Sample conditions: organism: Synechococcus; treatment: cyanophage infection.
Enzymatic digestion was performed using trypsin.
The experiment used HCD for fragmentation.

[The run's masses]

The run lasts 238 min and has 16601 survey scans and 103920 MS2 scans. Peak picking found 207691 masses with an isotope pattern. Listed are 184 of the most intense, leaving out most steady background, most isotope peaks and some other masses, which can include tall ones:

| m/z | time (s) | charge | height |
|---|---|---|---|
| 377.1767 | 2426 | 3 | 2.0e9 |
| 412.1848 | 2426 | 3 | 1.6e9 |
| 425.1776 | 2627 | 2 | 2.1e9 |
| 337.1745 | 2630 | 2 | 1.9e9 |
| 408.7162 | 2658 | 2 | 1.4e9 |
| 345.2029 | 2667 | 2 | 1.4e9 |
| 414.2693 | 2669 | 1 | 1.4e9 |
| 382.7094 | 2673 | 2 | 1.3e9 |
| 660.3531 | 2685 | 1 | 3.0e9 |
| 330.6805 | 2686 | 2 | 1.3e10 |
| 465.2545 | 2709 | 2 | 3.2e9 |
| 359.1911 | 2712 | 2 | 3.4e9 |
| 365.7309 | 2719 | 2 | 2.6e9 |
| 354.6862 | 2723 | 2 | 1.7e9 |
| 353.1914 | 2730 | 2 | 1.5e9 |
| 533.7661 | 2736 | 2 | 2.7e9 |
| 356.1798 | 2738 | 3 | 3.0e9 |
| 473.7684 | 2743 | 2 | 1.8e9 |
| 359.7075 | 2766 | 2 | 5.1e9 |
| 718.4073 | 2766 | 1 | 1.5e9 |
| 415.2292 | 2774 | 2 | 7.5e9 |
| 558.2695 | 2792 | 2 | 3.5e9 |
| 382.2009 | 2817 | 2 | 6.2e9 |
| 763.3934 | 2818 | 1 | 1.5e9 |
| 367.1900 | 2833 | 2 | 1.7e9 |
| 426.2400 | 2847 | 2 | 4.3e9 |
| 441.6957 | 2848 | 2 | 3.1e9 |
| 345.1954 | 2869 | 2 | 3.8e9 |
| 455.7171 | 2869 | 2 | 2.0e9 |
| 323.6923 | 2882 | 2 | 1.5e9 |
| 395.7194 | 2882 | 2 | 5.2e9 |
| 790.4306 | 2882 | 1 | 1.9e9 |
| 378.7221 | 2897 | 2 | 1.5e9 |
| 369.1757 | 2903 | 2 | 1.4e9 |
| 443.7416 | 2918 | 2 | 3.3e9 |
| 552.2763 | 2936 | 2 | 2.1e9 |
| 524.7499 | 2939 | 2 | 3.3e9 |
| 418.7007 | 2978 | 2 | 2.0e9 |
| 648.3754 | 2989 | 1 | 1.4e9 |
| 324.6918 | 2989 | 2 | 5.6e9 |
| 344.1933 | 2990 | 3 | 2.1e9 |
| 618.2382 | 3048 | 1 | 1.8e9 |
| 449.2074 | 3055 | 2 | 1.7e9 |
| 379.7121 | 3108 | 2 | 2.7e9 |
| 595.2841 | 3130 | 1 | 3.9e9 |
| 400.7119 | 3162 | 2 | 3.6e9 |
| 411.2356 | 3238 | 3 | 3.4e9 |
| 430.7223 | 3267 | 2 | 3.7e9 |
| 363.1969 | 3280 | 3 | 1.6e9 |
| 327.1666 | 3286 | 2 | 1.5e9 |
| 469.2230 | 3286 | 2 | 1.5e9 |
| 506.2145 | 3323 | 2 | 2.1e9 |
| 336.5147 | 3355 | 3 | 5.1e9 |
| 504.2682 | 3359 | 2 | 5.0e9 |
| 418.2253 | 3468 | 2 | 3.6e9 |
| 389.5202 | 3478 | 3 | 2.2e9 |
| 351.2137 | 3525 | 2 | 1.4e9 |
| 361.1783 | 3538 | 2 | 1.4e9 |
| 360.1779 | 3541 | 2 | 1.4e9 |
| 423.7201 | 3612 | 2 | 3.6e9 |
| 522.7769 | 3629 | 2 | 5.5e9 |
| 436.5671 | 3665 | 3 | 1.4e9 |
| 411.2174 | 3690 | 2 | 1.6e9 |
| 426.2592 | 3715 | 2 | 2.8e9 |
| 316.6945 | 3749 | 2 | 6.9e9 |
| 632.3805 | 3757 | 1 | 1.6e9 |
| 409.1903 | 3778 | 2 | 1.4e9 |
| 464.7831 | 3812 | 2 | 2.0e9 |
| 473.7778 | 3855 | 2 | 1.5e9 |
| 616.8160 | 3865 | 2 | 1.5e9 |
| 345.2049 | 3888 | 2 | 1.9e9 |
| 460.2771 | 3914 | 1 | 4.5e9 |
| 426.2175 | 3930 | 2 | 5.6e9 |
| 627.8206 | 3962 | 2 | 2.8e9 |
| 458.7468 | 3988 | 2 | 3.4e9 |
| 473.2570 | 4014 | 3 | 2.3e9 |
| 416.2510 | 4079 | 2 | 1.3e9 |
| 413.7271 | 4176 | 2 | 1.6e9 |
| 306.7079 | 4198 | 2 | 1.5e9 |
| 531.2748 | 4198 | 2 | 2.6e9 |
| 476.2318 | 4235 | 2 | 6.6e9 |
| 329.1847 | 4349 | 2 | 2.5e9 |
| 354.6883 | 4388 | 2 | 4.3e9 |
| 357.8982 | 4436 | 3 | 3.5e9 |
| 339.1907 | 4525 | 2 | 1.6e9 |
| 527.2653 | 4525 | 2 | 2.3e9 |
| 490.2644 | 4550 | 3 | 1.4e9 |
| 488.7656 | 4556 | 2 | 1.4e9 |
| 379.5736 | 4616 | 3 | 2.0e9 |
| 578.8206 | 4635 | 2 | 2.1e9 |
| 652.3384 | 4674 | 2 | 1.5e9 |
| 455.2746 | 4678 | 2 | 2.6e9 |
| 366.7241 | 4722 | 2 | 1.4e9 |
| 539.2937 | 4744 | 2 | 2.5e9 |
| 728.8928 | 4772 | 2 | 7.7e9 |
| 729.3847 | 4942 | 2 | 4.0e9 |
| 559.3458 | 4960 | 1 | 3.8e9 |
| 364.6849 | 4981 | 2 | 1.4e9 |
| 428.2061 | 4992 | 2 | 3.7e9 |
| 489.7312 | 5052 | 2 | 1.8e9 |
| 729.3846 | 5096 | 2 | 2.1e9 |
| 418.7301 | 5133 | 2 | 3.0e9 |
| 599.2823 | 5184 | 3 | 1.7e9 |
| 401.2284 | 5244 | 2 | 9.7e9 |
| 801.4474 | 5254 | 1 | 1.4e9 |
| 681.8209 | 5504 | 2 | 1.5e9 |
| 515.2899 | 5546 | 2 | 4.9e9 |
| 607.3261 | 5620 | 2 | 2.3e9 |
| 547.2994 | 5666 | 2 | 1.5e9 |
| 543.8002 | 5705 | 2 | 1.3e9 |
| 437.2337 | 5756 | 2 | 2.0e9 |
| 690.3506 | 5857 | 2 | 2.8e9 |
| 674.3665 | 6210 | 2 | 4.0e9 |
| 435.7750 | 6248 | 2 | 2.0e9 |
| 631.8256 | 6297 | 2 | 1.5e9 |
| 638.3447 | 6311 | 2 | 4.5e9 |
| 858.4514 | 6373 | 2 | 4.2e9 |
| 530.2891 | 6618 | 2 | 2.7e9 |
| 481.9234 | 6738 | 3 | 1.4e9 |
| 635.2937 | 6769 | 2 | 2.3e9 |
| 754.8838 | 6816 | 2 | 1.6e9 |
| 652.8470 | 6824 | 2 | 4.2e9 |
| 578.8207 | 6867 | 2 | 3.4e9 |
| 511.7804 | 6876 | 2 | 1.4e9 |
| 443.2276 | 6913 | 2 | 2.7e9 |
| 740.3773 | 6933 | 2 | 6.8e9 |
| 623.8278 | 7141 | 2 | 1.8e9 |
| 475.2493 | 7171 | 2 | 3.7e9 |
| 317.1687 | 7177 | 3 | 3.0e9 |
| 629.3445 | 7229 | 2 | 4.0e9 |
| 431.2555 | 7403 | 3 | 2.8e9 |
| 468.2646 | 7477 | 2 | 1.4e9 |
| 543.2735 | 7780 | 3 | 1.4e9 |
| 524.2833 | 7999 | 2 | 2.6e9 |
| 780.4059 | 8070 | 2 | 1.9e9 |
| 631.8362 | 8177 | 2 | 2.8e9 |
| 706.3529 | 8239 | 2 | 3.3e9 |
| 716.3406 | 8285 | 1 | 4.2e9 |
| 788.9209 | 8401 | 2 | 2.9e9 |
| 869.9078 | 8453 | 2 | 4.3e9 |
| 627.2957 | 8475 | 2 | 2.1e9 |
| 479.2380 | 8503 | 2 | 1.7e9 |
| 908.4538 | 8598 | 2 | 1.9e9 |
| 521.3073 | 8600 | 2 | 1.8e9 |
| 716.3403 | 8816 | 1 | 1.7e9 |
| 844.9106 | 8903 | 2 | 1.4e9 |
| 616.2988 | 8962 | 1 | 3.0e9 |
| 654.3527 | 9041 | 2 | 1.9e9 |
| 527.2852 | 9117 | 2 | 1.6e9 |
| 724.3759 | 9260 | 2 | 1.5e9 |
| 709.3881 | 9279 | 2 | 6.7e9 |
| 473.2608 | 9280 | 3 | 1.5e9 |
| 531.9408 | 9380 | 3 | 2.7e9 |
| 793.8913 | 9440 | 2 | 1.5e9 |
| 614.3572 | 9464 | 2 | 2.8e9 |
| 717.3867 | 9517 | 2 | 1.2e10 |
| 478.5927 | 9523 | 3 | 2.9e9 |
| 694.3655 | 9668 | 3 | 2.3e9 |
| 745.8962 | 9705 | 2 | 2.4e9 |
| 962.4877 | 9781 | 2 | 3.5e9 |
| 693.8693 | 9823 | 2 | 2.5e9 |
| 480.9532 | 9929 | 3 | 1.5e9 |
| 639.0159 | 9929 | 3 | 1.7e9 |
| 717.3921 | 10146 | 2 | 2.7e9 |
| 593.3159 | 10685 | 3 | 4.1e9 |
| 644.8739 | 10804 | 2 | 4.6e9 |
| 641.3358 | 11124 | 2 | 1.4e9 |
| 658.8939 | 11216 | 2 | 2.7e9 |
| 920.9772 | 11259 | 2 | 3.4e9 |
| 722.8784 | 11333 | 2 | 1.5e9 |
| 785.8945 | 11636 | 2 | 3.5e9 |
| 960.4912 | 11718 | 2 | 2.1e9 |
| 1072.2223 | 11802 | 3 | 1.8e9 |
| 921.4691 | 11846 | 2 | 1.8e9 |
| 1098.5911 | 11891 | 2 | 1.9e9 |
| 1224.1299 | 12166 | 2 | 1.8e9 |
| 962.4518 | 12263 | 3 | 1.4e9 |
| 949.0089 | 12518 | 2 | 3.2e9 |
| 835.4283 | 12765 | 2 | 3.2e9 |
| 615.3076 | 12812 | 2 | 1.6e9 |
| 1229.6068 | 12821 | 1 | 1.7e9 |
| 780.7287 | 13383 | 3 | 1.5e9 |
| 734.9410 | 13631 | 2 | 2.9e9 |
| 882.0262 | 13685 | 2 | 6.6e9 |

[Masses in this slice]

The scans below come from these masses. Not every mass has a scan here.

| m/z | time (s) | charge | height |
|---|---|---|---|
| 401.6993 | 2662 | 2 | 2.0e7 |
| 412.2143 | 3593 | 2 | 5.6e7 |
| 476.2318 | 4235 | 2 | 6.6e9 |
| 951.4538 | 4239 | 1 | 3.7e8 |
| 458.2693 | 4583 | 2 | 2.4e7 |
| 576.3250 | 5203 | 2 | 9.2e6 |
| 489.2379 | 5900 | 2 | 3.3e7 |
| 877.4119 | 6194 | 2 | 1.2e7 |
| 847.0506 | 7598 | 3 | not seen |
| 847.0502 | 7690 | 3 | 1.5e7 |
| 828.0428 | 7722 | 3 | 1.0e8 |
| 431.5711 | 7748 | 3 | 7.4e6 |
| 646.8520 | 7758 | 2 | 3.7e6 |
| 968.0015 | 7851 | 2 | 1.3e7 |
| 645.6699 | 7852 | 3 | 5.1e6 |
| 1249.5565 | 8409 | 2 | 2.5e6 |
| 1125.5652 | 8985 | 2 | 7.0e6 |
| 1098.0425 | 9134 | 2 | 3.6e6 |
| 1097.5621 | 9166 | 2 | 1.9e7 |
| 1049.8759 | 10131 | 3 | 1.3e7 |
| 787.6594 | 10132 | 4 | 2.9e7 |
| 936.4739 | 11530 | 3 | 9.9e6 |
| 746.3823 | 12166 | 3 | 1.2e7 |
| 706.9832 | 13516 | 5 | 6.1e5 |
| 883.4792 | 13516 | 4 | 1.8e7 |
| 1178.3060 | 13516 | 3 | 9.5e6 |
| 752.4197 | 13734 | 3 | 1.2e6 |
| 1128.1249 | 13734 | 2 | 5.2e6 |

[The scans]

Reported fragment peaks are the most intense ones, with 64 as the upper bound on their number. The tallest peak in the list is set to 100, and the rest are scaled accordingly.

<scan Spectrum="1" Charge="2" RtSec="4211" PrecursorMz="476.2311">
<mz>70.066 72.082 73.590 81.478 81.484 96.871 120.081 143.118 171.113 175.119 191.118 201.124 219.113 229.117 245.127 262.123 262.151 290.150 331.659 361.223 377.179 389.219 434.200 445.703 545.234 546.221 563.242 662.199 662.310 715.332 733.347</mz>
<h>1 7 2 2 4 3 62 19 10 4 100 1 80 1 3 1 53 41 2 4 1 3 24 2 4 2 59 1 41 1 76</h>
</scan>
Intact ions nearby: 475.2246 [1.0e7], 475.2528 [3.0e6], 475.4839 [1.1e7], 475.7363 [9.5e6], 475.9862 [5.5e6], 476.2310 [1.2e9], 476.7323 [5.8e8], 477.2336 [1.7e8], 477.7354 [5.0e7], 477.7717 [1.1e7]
Fragment ions: 175.119 [y1]; 262.151 [y2]; 377.179 [y3]; 434.200 [y4]; 563.242 [y5]; 662.310 [y6]; 331.659 [y6(2+)]; 733.347 [y7]; 219.113 [b2]; 290.150 [b3]; 389.219 [b4]; 245.127 [y2-17]; 545.234 [y5-18]; 715.332 [y7-18]; 191.118 [a2]; 361.223 [a4]; 143.118 [internal-AV-28]; 171.113 [internal-AV]; 201.124 [internal-VE-28]; 229.117 [internal-VE]; 72.082 [imm(V)]; 120.081 [imm(F)]
Candidates, best first:
- AFAVEGDSR (confidence 99%)

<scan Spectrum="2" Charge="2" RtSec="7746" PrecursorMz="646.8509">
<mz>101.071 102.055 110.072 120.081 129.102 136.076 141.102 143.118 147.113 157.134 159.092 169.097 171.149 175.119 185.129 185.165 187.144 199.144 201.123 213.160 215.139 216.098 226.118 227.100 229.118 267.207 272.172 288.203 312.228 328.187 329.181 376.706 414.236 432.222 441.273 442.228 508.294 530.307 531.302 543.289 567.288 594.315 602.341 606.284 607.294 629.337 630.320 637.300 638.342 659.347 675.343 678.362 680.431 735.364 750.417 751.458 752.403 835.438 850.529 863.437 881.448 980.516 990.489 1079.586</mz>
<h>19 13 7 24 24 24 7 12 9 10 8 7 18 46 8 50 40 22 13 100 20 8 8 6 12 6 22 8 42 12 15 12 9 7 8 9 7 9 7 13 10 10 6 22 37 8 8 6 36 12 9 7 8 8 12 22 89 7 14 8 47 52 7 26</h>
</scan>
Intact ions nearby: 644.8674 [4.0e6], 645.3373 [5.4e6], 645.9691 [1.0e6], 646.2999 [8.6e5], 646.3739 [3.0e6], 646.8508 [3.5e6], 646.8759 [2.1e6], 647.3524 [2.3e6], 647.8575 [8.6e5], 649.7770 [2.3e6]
Fragment ions: 175.119 [y1]; 288.203 [y2]; 750.417 [y6]; 543.289 [b5]; 638.342 [p-17(2+)]; 102.055 [imm(E)]; 136.076 [imm(Y)]
Candidates, best first:
- RIGTDLEGYIR (confidence 90%)

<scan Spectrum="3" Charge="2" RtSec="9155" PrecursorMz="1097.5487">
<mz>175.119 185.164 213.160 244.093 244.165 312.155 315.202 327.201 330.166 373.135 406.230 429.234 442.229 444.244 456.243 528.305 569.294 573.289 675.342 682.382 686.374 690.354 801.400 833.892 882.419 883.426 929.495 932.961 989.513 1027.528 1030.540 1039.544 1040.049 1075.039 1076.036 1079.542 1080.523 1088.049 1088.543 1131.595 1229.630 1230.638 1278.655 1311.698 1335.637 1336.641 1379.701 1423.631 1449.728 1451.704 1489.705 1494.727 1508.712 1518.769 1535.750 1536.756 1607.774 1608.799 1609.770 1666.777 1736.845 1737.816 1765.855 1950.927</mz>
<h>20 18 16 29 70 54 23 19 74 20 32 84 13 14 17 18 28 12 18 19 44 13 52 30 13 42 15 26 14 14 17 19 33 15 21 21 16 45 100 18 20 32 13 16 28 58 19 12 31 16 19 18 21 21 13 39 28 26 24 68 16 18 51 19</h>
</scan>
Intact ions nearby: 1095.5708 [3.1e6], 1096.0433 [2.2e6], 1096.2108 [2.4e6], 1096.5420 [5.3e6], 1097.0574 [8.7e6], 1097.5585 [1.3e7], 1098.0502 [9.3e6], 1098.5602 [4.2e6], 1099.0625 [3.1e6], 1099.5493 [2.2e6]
Fragment ions: 244.165 [y2]; 315.202 [y3]; 444.244 [y4]; 573.289 [y5]; 686.374 [y6]; 801.400 [y7]; 929.495 [y8]; 1030.540 [y9]; 1131.595 [y10]; 1278.655 [y11]; 1379.701 [y12]; 690.354 [y12(2+)]; 1494.727 [y13]; 1609.770 [y14]; 1666.777 [y15]; 833.892 [y15(2+)]; 1765.855 [y16]; 883.426 [y16(2+)]; 932.961 [y17(2+)]; 989.513 [y18(2+)]; 330.166 [b3]; 429.234 [b4]; 528.305 [b5]; 1508.712 [b14]; 1950.927 [b18]; 312.155 [b3-18]; 1088.543 [p-18(2+)]; 185.164 [internal-LV-28]; 213.160 [internal-LV]
Candidates, best first:
- DTLVVGDDTFTTKN[+0.9840]LEEAPK (confidence 99%)

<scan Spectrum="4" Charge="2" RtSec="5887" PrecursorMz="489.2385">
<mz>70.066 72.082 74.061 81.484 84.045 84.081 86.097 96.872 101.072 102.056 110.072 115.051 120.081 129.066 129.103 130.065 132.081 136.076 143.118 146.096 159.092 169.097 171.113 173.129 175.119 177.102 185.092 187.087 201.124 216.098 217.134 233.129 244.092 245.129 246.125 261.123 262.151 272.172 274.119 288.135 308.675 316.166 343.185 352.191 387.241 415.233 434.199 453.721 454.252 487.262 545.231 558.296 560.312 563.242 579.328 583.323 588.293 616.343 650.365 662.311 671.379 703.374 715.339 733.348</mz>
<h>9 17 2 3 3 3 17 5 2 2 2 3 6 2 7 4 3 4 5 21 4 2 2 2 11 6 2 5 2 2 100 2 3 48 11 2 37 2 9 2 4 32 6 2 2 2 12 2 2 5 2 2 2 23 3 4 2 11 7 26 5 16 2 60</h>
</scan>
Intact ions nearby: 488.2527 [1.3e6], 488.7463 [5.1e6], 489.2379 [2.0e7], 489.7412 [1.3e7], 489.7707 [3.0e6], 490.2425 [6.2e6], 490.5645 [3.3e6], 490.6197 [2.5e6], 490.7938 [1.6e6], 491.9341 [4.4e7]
Compared with scan 1, this peptide measures about 26.01 Da heavier. The peaks in common include scan 1's y1, y2, y4, y5, y6 and y7. Shifted by that mass: scan 1's b2 to 245.129, b3 to 316.166, b4 to 415.233.
Fragment ions: 175.119 [y1]; 262.151 [y2]; 434.199 [y4]; 563.242 [y5]; 662.311 [y6]; 733.348 [y7]; 245.129 [b2]; 316.166 [b3]; 415.233 [b4]; 545.231 [y5-18]; 715.339 [y7-18]; 70.066 [a1]; 217.134 [a2]; 387.241 [a4]; 143.118 [internal-AV-28]; 171.113 [internal-AV]; 72.082 [imm(V)]; 84.045 [imm(E-18)]; 102.056 [imm(E)]; 120.081 [imm(F)]
Candidates, best first:
- [+26.0157]-AFAVEGDSR (confidence 65%)
- something else (confidence 35%)

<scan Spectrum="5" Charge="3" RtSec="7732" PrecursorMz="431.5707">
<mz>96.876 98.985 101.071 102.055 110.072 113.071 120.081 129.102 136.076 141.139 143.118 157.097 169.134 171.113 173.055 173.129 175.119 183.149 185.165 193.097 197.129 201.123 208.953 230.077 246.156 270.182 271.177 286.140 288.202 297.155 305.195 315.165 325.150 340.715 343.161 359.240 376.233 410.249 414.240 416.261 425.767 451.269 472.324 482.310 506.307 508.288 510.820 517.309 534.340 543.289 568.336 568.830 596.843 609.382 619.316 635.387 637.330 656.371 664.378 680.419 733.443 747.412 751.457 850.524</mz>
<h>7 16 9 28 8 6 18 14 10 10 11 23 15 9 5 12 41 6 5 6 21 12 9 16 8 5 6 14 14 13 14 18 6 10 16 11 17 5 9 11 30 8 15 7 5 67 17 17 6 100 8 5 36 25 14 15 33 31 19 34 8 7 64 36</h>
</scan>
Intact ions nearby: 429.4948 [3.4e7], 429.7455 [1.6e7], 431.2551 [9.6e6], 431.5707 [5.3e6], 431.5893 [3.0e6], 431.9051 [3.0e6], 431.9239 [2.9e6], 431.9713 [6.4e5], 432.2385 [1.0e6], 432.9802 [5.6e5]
Same neutral mass as scan 2, in a different charge state and at about the same time. The peaks in common include scan 2's b5, y1 and y2.
Fragment ions: 175.119 [y1]; 288.202 [y2]; 451.269 [y3]; 508.288 [y4]; 637.330 [y5]; 543.289 [b5]; 656.371 [b6]; 271.177 [y2-17]; 619.316 [y5-18]; 410.249 [b4-18]; 102.055 [imm(E)]; 136.076 [imm(Y)]
Candidates, best first:
- RIGTDLEGYIR (confidence 99%)

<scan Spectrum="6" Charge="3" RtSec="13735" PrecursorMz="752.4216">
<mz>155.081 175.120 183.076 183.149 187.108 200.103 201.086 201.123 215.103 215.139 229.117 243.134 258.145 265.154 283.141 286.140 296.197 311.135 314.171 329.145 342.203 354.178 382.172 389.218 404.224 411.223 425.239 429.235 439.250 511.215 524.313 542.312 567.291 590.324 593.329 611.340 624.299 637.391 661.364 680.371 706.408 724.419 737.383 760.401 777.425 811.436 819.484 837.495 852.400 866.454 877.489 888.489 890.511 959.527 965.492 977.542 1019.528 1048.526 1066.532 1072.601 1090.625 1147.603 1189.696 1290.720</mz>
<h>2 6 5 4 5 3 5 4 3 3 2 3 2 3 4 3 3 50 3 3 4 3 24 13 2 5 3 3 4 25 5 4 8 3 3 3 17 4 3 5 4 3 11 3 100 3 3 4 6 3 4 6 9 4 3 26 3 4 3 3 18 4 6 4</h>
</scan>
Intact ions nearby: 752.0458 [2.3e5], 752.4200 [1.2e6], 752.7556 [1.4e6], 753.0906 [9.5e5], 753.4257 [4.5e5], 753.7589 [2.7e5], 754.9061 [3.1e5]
Fragment ions: 175.120 [y1]; 404.224 [y3]; 567.291 [y4]; 680.371 [y5]; 777.425 [y6]; 389.218 [y6(2+)]; 890.511 [y7]; 977.542 [y8]; 1090.625 [y9]; 1189.696 [y10]; 1072.601 [y19(2+)]; 183.076 [b2]; 311.135 [b3]; 382.172 [b4]; 511.215 [b5]; 624.299 [b6]; 737.383 [b7]; 965.492 [b9]; 1066.532 [b10]; 760.401 [y6-17]; 959.527 [y8-18]; 1048.526 [b10-18]; 1147.603 [b11-18]; 155.081 [a2]; 283.141 [a3]; 354.178 [a4]; 200.103 [internal-AQ]; 201.086 [internal-AE]; 201.123 [internal-TV]; 215.139 [internal-LT]; 229.117 [internal-ID]; 243.134 [internal-EL]; 314.171 [internal-AEL]; 329.145 [internal-QAE]; 342.203 [internal-LID]; 429.235 [internal-DLTV]
Candidates, best first:
- [-17.0265]-QAQAELIDLTVLSLPLYTQR (confidence 90%)

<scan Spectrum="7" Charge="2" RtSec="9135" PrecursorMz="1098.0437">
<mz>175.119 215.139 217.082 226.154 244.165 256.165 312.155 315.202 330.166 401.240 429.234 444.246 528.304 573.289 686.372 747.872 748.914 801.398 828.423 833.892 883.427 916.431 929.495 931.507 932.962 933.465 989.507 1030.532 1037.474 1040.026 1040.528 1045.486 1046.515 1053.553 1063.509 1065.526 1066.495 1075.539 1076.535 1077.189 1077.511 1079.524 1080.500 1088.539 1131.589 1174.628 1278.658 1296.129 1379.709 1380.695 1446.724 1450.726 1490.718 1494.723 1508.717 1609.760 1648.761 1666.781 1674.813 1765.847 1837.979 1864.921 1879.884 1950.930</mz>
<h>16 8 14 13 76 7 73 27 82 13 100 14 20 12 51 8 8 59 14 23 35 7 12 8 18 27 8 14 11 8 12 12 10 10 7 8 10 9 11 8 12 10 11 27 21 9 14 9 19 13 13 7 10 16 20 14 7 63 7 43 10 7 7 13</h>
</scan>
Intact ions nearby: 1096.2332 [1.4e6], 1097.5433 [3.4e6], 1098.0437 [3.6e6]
Fragment ions: 244.165 [y2]; 315.202 [y3]; 444.246 [y4]; 573.289 [y5]; 686.372 [y6]; 801.398 [y7]; 929.495 [y8]; 1030.532 [y9]; 1131.589 [y10]; 1278.658 [y11]; 1379.709 [y12]; 1494.723 [y13]; 747.872 [y13(2+)]; 1609.760 [y14]; 1666.781 [y15]; 833.892 [y15(2+)]; 1765.847 [y16]; 883.427 [y16(2+)]; 1864.921 [y17]; 932.962 [y17(2+)]; 989.507 [y18(2+)]; 1040.026 [y19(2+)]; 217.082 [b2]; 330.166 [b3]; 429.234 [b4]; 528.304 [b5]; 916.431 [b9]; 1508.717 [b14]; 1879.884 [b17]; 1950.930 [b18]; 226.154 [y2-18]; 1648.761 [y15-18]; 312.155 [b3-18]; 1045.486 [b10-18]; 401.240 [a4]; 1088.539 [p-18(2+)]; 215.139 [internal-TL]; 256.165 [internal-VVG]; 933.465 [y17(2+) isotope]; 1040.528 [y19(2+) isotope]
Candidates, best first:
- DTLVVGDDTFTTKN[+0.9840]LEEAPK as its M+1 isotope (confidence 90%)

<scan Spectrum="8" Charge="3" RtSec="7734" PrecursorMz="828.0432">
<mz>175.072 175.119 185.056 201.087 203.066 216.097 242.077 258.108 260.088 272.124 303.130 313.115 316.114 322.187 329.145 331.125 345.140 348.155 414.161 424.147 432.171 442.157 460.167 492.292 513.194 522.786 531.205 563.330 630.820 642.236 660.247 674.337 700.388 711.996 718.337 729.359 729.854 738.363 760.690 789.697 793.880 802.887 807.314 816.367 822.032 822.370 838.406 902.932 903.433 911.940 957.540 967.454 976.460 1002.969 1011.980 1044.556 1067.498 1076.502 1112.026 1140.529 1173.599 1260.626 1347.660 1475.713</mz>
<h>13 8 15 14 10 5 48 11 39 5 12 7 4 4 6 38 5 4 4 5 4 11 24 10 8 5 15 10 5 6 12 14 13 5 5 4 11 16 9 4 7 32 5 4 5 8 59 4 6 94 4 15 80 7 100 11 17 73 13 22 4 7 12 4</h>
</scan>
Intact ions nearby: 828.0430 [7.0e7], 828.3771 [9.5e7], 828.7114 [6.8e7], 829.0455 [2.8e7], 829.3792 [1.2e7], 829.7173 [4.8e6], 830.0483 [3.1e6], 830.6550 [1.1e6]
Fragment ions: 175.119 [y1]; 322.187 [y2]; 492.292 [y4]; 563.330 [y5]; 700.388 [y6]; 1044.556 [y9]; 522.786 [y9(2+)]; 1173.599 [y10]; 1260.626 [y11]; 630.820 [y11(2+)]; 1347.660 [y12]; 674.337 [y12(2+)]; 1475.713 [y13]; 738.363 [y13(2+)]; 802.887 [y14(2+)]; 838.406 [y15(2+)]; 911.940 [y16(2+)]; 976.460 [y17(2+)]; 1011.980 [y18(2+)]; 1076.502 [y19(2+)]; 1112.026 [y20(2+)]; 1140.529 [y21(2+)]; 760.690 [y21(3+)]; 789.697 [y22(3+)]; 203.066 [b2]; 260.088 [b3]; 331.125 [b4]; 460.167 [b5]; 531.205 [b6]; 660.247 [b7]; 807.314 [b8]; 729.359 [y13-18(2+)]; 729.854 [y13-17(2+)]; 793.880 [y14-18(2+)]; 902.932 [y16-18(2+)]; 903.433 [y16-17(2+)]; 967.454 [y17-18(2+)]; 1002.969 [y18-18(2+)]; 1067.498 [y19-18(2+)]; 185.056 [b2-18]; 242.077 [b3-18]; 313.115 [b4-18]; 442.157 [b5-18]; 513.194 [b6-18]; 642.236 [b7-18]; 175.072 [a2]; 303.130 [a4]; 432.171 [a5]; 822.032 [p-18(3+)]; 822.370 [p-17(3+)]; 201.087 [internal-AE]; 216.097 [internal-QS]; 258.108 [internal-EQ]; 272.124 [internal-AEA]; 329.145 [internal-AEQ]; 345.140 [internal-EQS]; 348.155 [internal-AEF]
Candidates, best first:
- DSGAEAEFAEQSSESKEHAGLFR (confidence 99%)

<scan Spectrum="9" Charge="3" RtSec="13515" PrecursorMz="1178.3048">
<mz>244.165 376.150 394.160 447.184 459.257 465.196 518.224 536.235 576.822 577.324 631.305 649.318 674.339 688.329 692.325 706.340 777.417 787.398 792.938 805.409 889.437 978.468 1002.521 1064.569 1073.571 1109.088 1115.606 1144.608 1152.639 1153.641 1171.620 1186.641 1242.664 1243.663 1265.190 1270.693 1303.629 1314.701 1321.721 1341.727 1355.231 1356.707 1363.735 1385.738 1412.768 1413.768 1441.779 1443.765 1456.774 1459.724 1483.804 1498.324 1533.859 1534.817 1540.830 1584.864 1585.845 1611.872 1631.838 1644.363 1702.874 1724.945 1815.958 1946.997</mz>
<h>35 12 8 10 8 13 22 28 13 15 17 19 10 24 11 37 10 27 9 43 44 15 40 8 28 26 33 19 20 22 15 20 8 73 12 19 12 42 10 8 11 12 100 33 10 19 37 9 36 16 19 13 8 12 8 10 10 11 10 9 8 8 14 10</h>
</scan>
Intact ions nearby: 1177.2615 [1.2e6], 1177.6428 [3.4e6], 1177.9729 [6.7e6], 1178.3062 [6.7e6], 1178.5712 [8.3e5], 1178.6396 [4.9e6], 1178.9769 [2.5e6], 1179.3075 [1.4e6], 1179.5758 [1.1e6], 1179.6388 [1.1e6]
Fragment ions: 244.165 [y2]; 459.257 [y4]; 889.437 [y8]; 1002.521 [y9]; 1115.606 [y10]; 1186.641 [y11]; 1243.663 [y12]; 1314.701 [y13]; 1385.738 [y14]; 1456.774 [y15]; 1584.864 [y16]; 792.938 [y16(2+)]; 1363.735 [y28(2+)]; 1441.779 [y30(2+)]; 1498.324 [y31(2+)]; 394.160 [b3]; 465.196 [b4]; 536.235 [b5]; 649.318 [b6]; 706.340 [b7]; 805.409 [b8]; 1631.838 [b17]; 1702.874 [b18]; 1815.958 [b19]; 1946.997 [b20]; 1073.571 [b22(2+)]; 1109.088 [b23(2+)]; 1144.608 [b24(2+)]; 1321.721 [b28(2+)]; 1644.363 [b34(2+)]; 1355.231 [y28-17(2+)]; 376.150 [b3-18]; 447.184 [b4-18]; 518.224 [b5-18]; 631.305 [b6-18]; 688.329 [b7-18]; 787.398 [b8-18]; 1064.569 [b22-18(2+)]; 777.417 [a8]; 1171.620 [p-18(3+)]
Candidates, best first:
- ETYAALGVPTGSASRAVAIMKAAAGALITNTNSQPK as its M+2 isotope (confidence 90%)

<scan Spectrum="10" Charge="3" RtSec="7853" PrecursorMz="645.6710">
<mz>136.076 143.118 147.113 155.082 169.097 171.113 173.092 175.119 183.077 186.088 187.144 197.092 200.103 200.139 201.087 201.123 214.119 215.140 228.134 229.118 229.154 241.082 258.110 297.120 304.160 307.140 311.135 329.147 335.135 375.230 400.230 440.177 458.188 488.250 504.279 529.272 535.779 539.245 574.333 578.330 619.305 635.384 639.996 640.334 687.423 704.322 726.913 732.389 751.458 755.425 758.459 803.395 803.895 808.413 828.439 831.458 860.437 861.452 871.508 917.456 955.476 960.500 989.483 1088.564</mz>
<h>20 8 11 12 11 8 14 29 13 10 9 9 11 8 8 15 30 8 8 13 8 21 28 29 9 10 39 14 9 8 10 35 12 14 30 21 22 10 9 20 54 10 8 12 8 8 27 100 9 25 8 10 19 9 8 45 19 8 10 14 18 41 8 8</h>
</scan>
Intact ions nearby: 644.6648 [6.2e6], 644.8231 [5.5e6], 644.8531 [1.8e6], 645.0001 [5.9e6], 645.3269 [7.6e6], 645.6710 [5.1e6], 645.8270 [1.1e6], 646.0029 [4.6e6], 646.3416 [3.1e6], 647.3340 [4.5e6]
Fragment ions: 175.119 [y1]; 529.272 [y5]; 871.508 [y8]; 578.330 [y11(2+)]; 726.913 [y14(2+)]; 755.425 [y15(2+)]; 297.120 [b3]; 640.334 [y6-17]; 639.996 [p-17(3+)]
Candidates, best first:
- [-17.0265]-QGQEGPSLGQVTLKPGEAR (confidence 90%)
Probably mixed in: EAQEVLDSLER/2 at m/z 644.82, with 201.087 [b2]; 304.160 [y2]; 329.147 [b3]; 458.188 [b4]; 504.279 [y4]; 619.305 [y5]; 732.389 [y6]; 831.458 [y7]; 960.500 [y8]; 1088.564 [y9]

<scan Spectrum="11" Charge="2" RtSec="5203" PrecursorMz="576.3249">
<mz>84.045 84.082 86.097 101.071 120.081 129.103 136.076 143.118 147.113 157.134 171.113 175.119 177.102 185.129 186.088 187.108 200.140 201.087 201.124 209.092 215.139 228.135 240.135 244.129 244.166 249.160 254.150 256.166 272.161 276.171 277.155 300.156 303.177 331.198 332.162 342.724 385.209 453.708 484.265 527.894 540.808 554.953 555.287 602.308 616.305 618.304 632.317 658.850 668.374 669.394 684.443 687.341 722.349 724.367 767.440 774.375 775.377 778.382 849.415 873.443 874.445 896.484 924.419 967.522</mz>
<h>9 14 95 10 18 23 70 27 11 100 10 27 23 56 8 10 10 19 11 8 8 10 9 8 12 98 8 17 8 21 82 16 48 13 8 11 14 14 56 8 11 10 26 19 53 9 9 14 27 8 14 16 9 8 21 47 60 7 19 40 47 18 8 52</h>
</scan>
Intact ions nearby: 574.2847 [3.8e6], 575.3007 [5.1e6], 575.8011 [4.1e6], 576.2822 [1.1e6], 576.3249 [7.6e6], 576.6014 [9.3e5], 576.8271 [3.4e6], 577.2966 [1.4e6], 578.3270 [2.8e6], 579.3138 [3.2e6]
Fragment ions: -
Candidates, best first: unknown

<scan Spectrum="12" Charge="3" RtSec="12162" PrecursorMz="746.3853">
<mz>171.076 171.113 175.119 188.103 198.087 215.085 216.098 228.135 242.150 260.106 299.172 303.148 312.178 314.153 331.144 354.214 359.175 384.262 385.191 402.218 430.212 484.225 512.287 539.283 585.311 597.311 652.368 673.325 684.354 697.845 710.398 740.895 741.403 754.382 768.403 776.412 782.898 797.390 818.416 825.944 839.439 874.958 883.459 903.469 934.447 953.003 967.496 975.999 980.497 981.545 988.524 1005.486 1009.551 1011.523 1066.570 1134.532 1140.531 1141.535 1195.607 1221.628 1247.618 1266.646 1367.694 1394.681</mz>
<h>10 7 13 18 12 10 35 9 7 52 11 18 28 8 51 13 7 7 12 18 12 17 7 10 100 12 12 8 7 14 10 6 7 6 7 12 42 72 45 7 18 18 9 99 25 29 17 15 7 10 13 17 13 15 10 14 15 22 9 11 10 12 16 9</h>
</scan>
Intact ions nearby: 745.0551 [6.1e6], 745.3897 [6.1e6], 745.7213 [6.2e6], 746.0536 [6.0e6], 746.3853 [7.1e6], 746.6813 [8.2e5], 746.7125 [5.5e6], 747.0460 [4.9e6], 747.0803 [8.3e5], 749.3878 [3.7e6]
Fragment ions: 175.119 [y1]; 585.311 [y5]; 797.390 [y7]; 934.447 [y8]; 1005.486 [y9]; 1134.532 [y10]; 1247.618 [y11]; 1394.681 [y12]; 697.845 [y12(2+)]; 754.382 [y13(2+)]; 782.898 [y14(2+)]; 818.416 [y15(2+)]; 874.958 [y16(2+)]; 903.469 [y17(2+)]; 953.003 [y18(2+)]; 260.106 [b3]; 331.144 [b4]; 430.212 [b5]; 988.524 [b11]; 768.403 [b16(2+)]; 303.148 [a4]; 402.218 [a5]; 171.113 [internal-AV]; 228.135 [internal-AVG]; 242.150 [internal-GLA]; 299.172 [internal-GLAG]; 359.175 [internal-GMAV]
Candidates, best first:
- AGMAVGLAGLFLEAHPDPNQAR as its M+2 isotope (confidence 99%)

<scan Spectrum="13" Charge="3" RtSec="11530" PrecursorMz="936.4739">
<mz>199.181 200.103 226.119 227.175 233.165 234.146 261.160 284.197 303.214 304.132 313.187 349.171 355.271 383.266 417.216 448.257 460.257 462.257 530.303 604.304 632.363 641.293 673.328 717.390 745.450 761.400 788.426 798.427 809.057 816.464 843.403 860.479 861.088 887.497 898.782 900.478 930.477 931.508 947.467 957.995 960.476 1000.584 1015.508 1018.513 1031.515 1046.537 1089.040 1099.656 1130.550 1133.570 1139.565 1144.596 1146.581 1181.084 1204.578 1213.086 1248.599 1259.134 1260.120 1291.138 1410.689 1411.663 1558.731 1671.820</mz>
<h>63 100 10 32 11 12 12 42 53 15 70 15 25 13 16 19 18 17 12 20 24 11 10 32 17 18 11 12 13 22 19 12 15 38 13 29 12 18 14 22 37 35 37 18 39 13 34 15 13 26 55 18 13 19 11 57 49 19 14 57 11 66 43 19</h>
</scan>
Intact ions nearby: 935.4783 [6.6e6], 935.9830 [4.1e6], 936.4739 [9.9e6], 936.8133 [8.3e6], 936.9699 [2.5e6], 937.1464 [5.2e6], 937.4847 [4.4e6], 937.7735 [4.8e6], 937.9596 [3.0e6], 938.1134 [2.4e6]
Fragment ions: 303.214 [y2]; 604.304 [y5]; 717.390 [y6]; 816.464 [y7]; 887.497 [y8]; 1000.584 [y9]; 1099.656 [y10]; 900.478 [y17(2+)]; 957.995 [y18(2+)]; 1015.508 [y19(2+)]; 1089.040 [y20(2+)]; 1139.565 [y21(2+)]; 1213.086 [y22(2+)]; 1291.138 [y24(2+)]; 861.088 [y24(3+)]; 898.782 [y25(3+)]; 227.175 [b2]; 284.197 [b3]; 383.266 [b4]; 530.303 [b5]; 1130.550 [y21-18(2+)]; 1181.084 [y22-64(2+)]; 1204.578 [y22-17(2+)]; 1259.134 [y24-64(2+)]; 199.181 [a2]; 355.271 [a4]; 930.477 [p-18(3+)]; 304.132 [internal-GVM[+15.9949]]; 417.216 [internal-IGVM[+15.9949]]
Candidates, best first:
- IIGVM[+15.9949]TFDDGGEVDDKVIAVLADDKR (confidence 99%)

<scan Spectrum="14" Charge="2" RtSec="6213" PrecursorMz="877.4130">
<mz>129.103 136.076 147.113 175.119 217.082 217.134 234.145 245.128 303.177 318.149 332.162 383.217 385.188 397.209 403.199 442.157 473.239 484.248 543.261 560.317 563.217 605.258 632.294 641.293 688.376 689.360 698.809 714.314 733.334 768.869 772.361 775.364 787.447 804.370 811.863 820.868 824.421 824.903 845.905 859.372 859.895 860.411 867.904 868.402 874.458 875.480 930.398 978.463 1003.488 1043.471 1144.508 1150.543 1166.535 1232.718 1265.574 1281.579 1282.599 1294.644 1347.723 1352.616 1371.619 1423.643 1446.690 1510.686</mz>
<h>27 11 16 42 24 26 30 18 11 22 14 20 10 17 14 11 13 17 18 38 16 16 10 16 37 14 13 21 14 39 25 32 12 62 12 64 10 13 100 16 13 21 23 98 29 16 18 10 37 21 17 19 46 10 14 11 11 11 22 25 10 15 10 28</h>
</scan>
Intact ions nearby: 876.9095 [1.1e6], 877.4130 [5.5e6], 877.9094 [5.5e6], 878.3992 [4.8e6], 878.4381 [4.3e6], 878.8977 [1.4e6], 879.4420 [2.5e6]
Fragment ions: 175.119 [y1]; 383.217 [y3]; 714.314 [y6]; 930.398 [y8]; 1043.471 [y9]; 1144.508 [y10]; 1281.579 [y11]; 641.293 [y11(2+)]; 698.809 [y12(2+)]; 820.868 [y14(2+)]; 473.239 [b4]; 824.421 [b7]; 1371.619 [b12]; 632.294 [y11-18(2+)]; 811.863 [y14-18(2+)]; 868.402 [p-18(2+)]
Candidates, best first:
- IPFDHTLTDSEDAHR (confidence 99%)
Probably mixed in: FPSASDM[+15.9949]ESVQGSIQR/2 at m/z 877.91, with 245.128 [b2]; 303.177 [y2]; 332.162 [b3]; 403.199 [b4]; 560.317 [y5]; 605.258 [b6]; 688.376 [y6]; 1150.543 [y10]; 1265.574 [y11]; 1352.616 [y12]; 1423.643 [y13]; 1510.686 [y14]

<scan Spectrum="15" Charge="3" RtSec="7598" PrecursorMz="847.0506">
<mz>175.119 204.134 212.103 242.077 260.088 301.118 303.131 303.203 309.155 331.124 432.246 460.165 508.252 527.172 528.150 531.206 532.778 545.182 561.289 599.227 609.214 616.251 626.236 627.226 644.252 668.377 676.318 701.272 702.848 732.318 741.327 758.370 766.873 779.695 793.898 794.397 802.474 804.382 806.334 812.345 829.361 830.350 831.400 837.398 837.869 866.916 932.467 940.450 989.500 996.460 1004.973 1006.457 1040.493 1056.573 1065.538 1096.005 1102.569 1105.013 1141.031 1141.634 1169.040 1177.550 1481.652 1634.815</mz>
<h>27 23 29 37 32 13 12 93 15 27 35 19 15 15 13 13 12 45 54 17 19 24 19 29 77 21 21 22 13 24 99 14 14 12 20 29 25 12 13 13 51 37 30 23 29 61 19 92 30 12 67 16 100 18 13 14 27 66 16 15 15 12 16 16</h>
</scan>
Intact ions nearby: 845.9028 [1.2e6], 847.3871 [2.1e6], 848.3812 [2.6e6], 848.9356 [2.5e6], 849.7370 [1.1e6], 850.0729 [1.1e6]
Fragment ions: 175.119 [y1]; 702.848 [y12(2+)]; 766.873 [y13(2+)]; 831.400 [y14(2+)]; 866.916 [y15(2+)]; 940.450 [y16(2+)]; 1004.973 [y17(2+)]; 1040.493 [y18(2+)]; 1105.013 [y19(2+)]; 1169.040 [y21(2+)]; 779.695 [y21(3+)]; 260.088 [b3]; 331.124 [b4]; 460.165 [b5]; 531.206 [b6]; 758.370 [y13-17(2+)]; 996.460 [y17-17(2+)]; 1096.005 [y19-18(2+)]; 242.077 [b3-18]; 303.131 [a4]
Candidates, best first:
- DSGAEAEFAEQSSESKEH[+57.0215]AGLFR (confidence 35%)
- DSGAEAEFAEQSSESK[+57.0215]EHAGLFR (confidence 25%)
- DSGAEAEFAEQSSESKE[+57.0215]HAGLFR (confidence 5%)
- DSGAEAEFAEQSSE[+57.0215]SKEHAGLFR (confidence 5%)
- something else (confidence 30%)

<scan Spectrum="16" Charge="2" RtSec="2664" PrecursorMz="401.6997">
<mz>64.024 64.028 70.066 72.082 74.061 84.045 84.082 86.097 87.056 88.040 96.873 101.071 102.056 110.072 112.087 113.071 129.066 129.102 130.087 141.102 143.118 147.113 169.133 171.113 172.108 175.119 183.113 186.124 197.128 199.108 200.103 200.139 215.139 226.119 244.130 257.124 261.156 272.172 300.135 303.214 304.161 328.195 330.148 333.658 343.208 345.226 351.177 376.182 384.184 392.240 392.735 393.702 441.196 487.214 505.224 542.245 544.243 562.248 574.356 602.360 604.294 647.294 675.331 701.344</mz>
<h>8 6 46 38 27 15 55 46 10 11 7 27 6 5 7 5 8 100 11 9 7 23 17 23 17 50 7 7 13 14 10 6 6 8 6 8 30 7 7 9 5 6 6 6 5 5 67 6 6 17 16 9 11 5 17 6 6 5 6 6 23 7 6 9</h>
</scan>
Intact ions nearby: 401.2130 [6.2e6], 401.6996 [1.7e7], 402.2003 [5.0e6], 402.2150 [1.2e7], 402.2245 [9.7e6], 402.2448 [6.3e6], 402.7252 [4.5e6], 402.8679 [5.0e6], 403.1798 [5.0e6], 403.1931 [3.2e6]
Fragment ions: 147.113 [y1]; 261.156 [y2]; 376.182 [y3]; 505.224 [y4]; 604.294 [y5]; 701.344 [y6]; 351.177 [y6(2+)]; 199.108 [b2]; 542.245 [b5]; 129.102 [y1-18]; 130.087 [y1-17]; 244.130 [y2-17]; 487.214 [y4-18]; 74.061 [a1]; 171.113 [a2]; 441.196 [internal-PVED]; 70.066 [imm(P)]; 72.082 [imm(V)]; 84.045 [imm(E-18)]; 84.082 [imm(K-17)]; 87.056 [imm(N)]; 88.040 [imm(D)]; 102.056 [imm(E)]
Candidates, best first:
- TPVEDNK (confidence 99%)

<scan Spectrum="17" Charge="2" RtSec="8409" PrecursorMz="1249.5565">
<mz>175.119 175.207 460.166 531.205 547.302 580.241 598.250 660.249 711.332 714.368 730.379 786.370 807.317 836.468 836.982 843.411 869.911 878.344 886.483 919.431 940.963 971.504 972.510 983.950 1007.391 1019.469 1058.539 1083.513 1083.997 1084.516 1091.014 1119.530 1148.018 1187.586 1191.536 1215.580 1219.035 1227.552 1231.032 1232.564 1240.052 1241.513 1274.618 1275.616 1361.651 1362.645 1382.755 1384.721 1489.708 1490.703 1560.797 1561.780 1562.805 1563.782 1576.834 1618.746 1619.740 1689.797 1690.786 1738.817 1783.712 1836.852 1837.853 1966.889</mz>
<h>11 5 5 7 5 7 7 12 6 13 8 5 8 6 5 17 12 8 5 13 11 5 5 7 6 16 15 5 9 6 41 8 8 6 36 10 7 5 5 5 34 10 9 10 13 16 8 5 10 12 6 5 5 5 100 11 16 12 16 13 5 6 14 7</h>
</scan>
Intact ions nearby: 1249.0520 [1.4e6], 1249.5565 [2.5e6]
Fragment ions: 175.119 [y1]; 460.166 [b5]; 531.205 [b6]; 660.249 [b7]; 807.317 [b8]; 878.344 [b9]; 1007.391 [b10]
Candidates, best first:
- DSGAEAEFAEQSSESKEH[+15.9949]AGLFR (confidence 35%)
- something else (confidence 65%)

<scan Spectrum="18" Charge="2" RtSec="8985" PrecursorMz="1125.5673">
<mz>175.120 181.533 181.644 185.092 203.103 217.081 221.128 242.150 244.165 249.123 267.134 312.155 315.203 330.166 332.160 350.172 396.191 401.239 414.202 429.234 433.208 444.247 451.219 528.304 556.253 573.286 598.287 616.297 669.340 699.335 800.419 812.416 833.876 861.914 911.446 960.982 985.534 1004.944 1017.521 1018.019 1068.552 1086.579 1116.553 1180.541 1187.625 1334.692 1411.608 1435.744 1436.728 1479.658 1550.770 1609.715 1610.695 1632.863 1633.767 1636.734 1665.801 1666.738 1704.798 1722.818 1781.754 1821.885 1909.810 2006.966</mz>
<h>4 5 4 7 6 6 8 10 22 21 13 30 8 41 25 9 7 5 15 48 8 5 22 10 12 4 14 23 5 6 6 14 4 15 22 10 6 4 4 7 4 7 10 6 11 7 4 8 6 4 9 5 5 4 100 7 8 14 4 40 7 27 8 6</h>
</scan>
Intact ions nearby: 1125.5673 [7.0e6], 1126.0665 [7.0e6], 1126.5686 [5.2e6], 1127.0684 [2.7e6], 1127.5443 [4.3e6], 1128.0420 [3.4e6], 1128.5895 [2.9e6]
Against scan 3, this peptide measures about 56.04 Da heavier. Shared peaks include that scan's b3, b4, b5, y2, y3, y4 and y5. Moved by the same mass: that scan's b18 to 2006.966, y8 to 985.534, y9 to 1086.579, y10 to 1187.625, y11 to 1334.692.
Fragment ions: 244.165 [y2]; 315.203 [y3]; 444.247 [y4]; 573.286 [y5]; 800.419 [y7]; 985.534 [y8]; 1086.579 [y9]; 1187.625 [y10]; 1334.692 [y11]; 1435.744 [y12]; 1550.770 [y13]; 1665.801 [y14]; 1722.818 [y15]; 861.914 [y15(2+)]; 1821.885 [y16]; 911.446 [y16(2+)]; 960.982 [y17(2+)]; 1017.521 [y18(2+)]; 217.081 [b2]; 330.166 [b3]; 429.234 [b4]; 528.304 [b5]; 2006.966 [b18]; 669.340 [y6-17]; 1704.798 [y15-18]; 312.155 [b3-18]; 401.239 [a4]; 1116.553 [p-18(2+)]; 185.092 [internal-TT-18]; 203.103 [internal-TT]; 221.128 [internal-TF-28]; 249.123 [internal-TF]; 332.160 [internal-TFT-18]; 350.172 [internal-TFT]; 451.219 [internal-TFTT]; 1018.019 [y18(2+) isotope]
Candidates, best first:
- DTLVVGDDTFTTK[+57.0215]NLEEAPK (confidence 90%)

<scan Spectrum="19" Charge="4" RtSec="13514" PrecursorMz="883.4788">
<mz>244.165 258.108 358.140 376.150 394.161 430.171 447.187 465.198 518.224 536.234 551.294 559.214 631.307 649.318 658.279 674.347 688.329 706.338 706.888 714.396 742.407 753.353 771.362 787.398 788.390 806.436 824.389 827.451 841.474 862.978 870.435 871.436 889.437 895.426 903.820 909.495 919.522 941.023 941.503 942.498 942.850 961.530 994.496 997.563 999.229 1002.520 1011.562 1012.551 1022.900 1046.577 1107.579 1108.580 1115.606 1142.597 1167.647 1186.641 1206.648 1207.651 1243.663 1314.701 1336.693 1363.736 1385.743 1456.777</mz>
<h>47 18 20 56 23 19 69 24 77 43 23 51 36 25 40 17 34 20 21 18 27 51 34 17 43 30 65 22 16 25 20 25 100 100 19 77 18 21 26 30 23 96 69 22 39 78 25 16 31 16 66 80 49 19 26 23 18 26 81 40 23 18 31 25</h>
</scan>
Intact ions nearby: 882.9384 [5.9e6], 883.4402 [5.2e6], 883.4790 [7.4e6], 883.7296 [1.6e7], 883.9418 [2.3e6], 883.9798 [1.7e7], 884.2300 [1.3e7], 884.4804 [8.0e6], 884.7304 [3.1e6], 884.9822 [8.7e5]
Fragment ions: 244.165 [y2]; 674.347 [y6]; 788.390 [y7]; 889.437 [y8]; 1002.520 [y9]; 1115.606 [y10]; 1186.641 [y11]; 1243.663 [y12]; 1314.701 [y13]; 1385.743 [y14]; 1456.777 [y15]; 1363.736 [y28(2+)]; 909.495 [y28(3+)]; 961.530 [y30(3+)]; 1022.900 [y32(3+)]; 1046.577 [y33(3+)]; 394.161 [b3]; 465.198 [b4]; 536.234 [b5]; 649.318 [b6]; 706.338 [b7]; 771.362 [y7-17]; 376.150 [b3-18]; 447.187 [b4-18]; 518.224 [b5-18]; 631.307 [b6-18]; 688.329 [b7-18]; 787.398 [b8-18]
Candidates, best first:
- ETYAALGVPTGSASRAVAIMKAAAGALITNTNSQPK (confidence 90%)
Probably mixed in: DWQEVLVAASDGTFAR/2 at m/z 882.93, with 430.171 [b3]; 551.294 [y5]; 559.214 [b4]; 658.279 [b5]; 753.353 [y7]; 824.389 [y8]; 870.435 [b7]; 895.426 [y9]; 994.496 [y10]; 1107.579 [y11]; 1206.648 [y12]

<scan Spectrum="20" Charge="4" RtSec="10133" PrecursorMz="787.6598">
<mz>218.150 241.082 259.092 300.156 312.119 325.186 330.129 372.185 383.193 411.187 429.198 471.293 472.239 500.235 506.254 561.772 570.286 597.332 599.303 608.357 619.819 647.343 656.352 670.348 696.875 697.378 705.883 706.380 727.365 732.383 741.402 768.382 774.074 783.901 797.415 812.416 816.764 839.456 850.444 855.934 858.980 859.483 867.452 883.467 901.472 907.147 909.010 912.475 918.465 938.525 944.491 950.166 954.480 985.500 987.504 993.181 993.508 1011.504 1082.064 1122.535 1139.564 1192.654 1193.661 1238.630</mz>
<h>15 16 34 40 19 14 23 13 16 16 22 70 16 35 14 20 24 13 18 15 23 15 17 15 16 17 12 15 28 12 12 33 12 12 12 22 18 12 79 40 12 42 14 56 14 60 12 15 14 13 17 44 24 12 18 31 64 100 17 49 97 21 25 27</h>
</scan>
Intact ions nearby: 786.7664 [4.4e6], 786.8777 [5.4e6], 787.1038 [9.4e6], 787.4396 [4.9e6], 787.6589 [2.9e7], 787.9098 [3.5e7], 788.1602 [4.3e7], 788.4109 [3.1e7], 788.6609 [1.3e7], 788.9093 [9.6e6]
Fragment ions: 218.150 [y2]; 471.293 [y5]; 608.357 [y6]; 768.382 [y7]; 867.452 [y8]; 954.480 [y9]; 1011.504 [y10]; 506.254 [y10(2+)]; 1139.564 [y11]; 570.286 [y11(2+)]; 1238.630 [y12]; 619.819 [y12(2+)]; 670.348 [y13(2+)]; 727.365 [y14(2+)]; 783.901 [y15(2+)]; 812.416 [y16(2+)]; 855.934 [y17(2+)]; 912.475 [y18(2+)]; 1082.064 [y21(2+)]; 816.764 [y23(3+)]; 850.444 [y24(3+)]; 883.467 [y25(3+)]; 907.147 [y26(3+)]; 950.166 [y27(3+)]; 993.181 [y28(3+)]; 300.156 [b3]; 429.198 [b4]; 500.235 [b5]; 599.303 [b6]; 985.500 [b9]; 1122.535 [y11-17]; 561.772 [y11-17(2+)]; 411.187 [b4-18]; 472.239 [a5]; 241.082 [internal-EE-18]; 259.092 [internal-EE]; 312.119 [internal-EEA-18]; 325.186 [internal-PGVA]; 330.129 [internal-EEA]; 372.185 [internal-SGLN]; 993.508 [y28(3+) isotope]
Candidates, best first:
- GLEEAVTERPELLSGLNTVQGSVC[+57.0215]HPGVAK (confidence 99%)

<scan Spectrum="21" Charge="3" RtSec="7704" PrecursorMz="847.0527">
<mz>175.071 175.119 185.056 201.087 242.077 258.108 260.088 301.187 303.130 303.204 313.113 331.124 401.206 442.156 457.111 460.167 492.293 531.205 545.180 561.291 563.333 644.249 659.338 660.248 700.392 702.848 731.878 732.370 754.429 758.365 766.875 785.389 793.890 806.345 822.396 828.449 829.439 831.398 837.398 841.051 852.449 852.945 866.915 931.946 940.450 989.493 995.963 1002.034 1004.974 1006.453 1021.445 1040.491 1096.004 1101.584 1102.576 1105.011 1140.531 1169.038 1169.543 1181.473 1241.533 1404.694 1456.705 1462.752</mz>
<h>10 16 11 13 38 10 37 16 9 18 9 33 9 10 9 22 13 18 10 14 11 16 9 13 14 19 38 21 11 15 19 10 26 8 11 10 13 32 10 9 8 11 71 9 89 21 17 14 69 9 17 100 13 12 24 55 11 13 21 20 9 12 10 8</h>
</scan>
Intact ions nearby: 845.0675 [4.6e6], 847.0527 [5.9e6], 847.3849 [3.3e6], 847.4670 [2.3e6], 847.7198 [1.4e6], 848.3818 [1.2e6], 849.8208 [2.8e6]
Compared with scan 8, the neutral mass is about 57.03 Da heavier. The peaks in common include scan 8's b4, b5, b6, b7, y1, y4, y5 and y6. Moved by the same mass, divided by the ion's charge: that scan's y9 to 1101.584, y11(2+) to 659.338, y12 to 1404.694, y12(2+) to 702.848, y13(2+) to 766.875.
Fragment ions: 175.119 [y1]; 492.293 [y4]; 563.333 [y5]; 700.392 [y6]; 829.439 [y7]; 1101.584 [y9]; 659.338 [y11(2+)]; 1404.694 [y12]; 702.848 [y12(2+)]; 766.875 [y13(2+)]; 831.398 [y14(2+)]; 866.915 [y15(2+)]; 940.450 [y16(2+)]; 1004.974 [y17(2+)]; 1040.491 [y18(2+)]; 1105.011 [y19(2+)]; 1140.531 [y20(2+)]; 1169.038 [y21(2+)]; 260.088 [b3]; 331.124 [b4]; 460.167 [b5]; 531.205 [b6]; 660.248 [b7]; 758.365 [y13-17(2+)]; 822.396 [y14-18(2+)]; 931.946 [y16-17(2+)]; 995.963 [y17-18(2+)]; 1096.004 [y19-18(2+)]; 185.056 [b2-18]; 242.077 [b3-18]; 313.113 [b4-18]; 442.156 [b5-18]; 175.071 [a2]; 303.130 [a4]; 841.051 [p-18(3+)]; 201.087 [internal-AE]; 258.108 [internal-EQ]; 1169.543 [y21(2+) isotope]
Candidates, best first:
- DSGAEAEFAEQSSESK[+57.0215]EHAGLFR (confidence 70%)
- something else (confidence 30%)

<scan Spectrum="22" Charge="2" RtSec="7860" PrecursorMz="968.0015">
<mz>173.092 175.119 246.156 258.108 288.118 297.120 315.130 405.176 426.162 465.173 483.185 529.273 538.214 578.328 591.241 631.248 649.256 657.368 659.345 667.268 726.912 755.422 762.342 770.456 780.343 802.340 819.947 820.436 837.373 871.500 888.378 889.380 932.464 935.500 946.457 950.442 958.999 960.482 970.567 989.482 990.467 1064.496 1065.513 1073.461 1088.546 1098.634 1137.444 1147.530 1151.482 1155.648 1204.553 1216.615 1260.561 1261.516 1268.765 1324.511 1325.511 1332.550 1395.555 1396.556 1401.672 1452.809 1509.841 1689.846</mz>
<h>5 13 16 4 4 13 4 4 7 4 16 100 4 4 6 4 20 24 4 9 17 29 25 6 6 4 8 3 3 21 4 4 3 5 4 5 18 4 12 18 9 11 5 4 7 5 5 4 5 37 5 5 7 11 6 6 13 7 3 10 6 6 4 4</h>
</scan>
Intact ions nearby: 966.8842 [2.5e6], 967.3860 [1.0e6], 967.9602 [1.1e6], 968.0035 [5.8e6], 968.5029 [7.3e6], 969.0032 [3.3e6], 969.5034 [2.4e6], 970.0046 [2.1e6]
Same neutral mass as scan 10, at another charge and at about the same time. The peaks in common include scan 10's b3, y1, y5, y8, y11(2+), y14(2+) and y15(2+).
Fragment ions: 175.119 [y1]; 246.156 [y2]; 529.273 [y5]; 657.368 [y6]; 770.456 [y7]; 871.500 [y8]; 970.567 [y9]; 1098.634 [y10]; 1155.648 [y11]; 578.328 [y11(2+)]; 1452.809 [y14]; 726.912 [y14(2+)]; 1509.841 [y15]; 755.422 [y15(2+)]; 819.947 [y16(2+)]; 297.120 [b3]; 426.162 [b4]; 483.185 [b5]; 667.268 [b7]; 837.373 [b9]; 1064.496 [b11]; 1689.846 [b17]; 465.173 [b5-18]; 649.256 [b7-18]; 762.342 [b8-18]; 1147.530 [b12-18]; 958.999 [p-18(2+)]; 258.108 [internal-QE]; 315.130 [internal-GQE]
Candidates, best first:
- [-17.0265]-QGQEGPSLGQVTLKPGEAR (confidence 99%)
Probably mixed in: TADSYAGMM[+15.9949]TSSFNMM[+15.9949]R/2 at m/z 966.88, with 173.092 [b2]; 288.118 [b3]; 538.214 [b5]; 1324.511 [y11]; 1395.555 [y12]

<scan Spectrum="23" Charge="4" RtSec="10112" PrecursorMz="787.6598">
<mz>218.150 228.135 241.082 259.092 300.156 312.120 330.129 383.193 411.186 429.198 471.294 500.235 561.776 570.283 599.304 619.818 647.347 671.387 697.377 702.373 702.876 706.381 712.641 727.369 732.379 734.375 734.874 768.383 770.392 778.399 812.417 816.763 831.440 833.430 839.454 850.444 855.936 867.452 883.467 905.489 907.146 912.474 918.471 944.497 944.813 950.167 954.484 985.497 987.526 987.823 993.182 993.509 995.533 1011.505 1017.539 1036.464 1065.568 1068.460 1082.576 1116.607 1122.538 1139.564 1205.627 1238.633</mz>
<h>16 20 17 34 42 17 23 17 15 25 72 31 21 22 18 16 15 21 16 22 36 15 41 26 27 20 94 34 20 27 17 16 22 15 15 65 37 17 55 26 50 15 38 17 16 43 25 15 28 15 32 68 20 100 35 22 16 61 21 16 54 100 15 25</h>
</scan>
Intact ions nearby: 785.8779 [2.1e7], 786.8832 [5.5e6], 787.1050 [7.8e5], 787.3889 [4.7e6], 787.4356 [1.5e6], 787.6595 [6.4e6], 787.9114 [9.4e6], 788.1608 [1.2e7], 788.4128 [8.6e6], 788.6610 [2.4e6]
Same precursor as scan 20 and at about the same time. The peaks in common include scan 20's y17(2+), y18(2+), y23(3+), y24(3+), y25(3+), y26(3+), y27(3+) and y28(3+).
Fragment ions: 218.150 [y2]; 471.294 [y5]; 768.383 [y7]; 867.452 [y8]; 954.484 [y9]; 1011.505 [y10]; 1139.564 [y11]; 570.283 [y11(2+)]; 1238.633 [y12]; 619.818 [y12(2+)]; 727.369 [y14(2+)]; 812.417 [y16(2+)]; 855.936 [y17(2+)]; 912.474 [y18(2+)]; 816.763 [y23(3+)]; 850.444 [y24(3+)]; 883.467 [y25(3+)]; 907.146 [y26(3+)]; 950.167 [y27(3+)]; 993.182 [y28(3+)]; 300.156 [b3]; 429.198 [b4]; 500.235 [b5]; 599.304 [b6]; 985.497 [b9]; 1122.538 [y11-17]; 561.776 [y11-17(2+)]; 411.186 [b4-18]; 228.135 [internal-LN]; 241.082 [internal-EE-18]; 259.092 [internal-EE]; 312.120 [internal-EEA-18]; 330.129 [internal-EEA]; 993.509 [y28(3+) isotope]
Candidates, best first:
- GLEEAVTERPELLSGLNTVQGSVC[+57.0215]HPGVAK (confidence 99%)

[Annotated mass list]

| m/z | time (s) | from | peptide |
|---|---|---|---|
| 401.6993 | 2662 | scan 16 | TPVEDNK |
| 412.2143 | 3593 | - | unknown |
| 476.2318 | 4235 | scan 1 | AFAVEGDSR |
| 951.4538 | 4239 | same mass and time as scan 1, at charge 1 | AFAVEGDSR |
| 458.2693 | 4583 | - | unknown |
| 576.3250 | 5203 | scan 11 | unknown |
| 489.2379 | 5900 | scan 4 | [+26.0157]-AFAVEGDSR (uncertain) |
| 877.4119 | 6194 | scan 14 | IPFDHTLTDSEDAHR |
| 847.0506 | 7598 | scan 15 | DSGAEAEFAEQSSESKEH[+57.0215]AGLFR (only a guess) |
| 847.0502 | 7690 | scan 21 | DSGAEAEFAEQSSESK[+57.0215]EHAGLFR (uncertain) |
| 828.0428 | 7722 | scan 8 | DSGAEAEFAEQSSESKEHAGLFR |
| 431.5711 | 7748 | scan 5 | RIGTDLEGYIR |
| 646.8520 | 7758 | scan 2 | RIGTDLEGYIR |
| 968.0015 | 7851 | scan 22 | [-17.0265]-QGQEGPSLGQVTLKPGEAR |
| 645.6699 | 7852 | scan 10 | [-17.0265]-QGQEGPSLGQVTLKPGEAR |
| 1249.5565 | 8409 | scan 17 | DSGAEAEFAEQSSESKEH[+15.9949]AGLFR (only a guess) |
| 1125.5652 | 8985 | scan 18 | DTLVVGDDTFTTK[+57.0215]NLEEAPK |
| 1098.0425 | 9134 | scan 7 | DTLVVGDDTFTTKN[+0.9840]LEEAPK as its M+1 isotope |
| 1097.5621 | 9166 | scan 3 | DTLVVGDDTFTTKN[+0.9840]LEEAPK |
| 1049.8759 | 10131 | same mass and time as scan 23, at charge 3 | GLEEAVTERPELLSGLNTVQGSVC[+57.0215]HPGVAK |
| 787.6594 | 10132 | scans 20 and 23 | GLEEAVTERPELLSGLNTVQGSVC[+57.0215]HPGVAK |
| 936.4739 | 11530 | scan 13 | IIGVM[+15.9949]TFDDGGEVDDKVIAVLADDKR |
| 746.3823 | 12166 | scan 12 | AGMAVGLAGLFLEAHPDPNQAR as its M+2 isotope |
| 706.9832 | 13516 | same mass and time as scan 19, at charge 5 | ETYAALGVPTGSASRAVAIMKAAAGALITNTNSQPK |
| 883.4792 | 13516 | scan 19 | ETYAALGVPTGSASRAVAIMKAAAGALITNTNSQPK |
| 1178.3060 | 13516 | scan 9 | ETYAALGVPTGSASRAVAIMKAAAGALITNTNSQPK as its M+2 isotope |
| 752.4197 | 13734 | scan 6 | [-17.0265]-QAQAELIDLTVLSLPLYTQR |
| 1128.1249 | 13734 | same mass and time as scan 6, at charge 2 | [-17.0265]-QAQAELIDLTVLSLPLYTQR |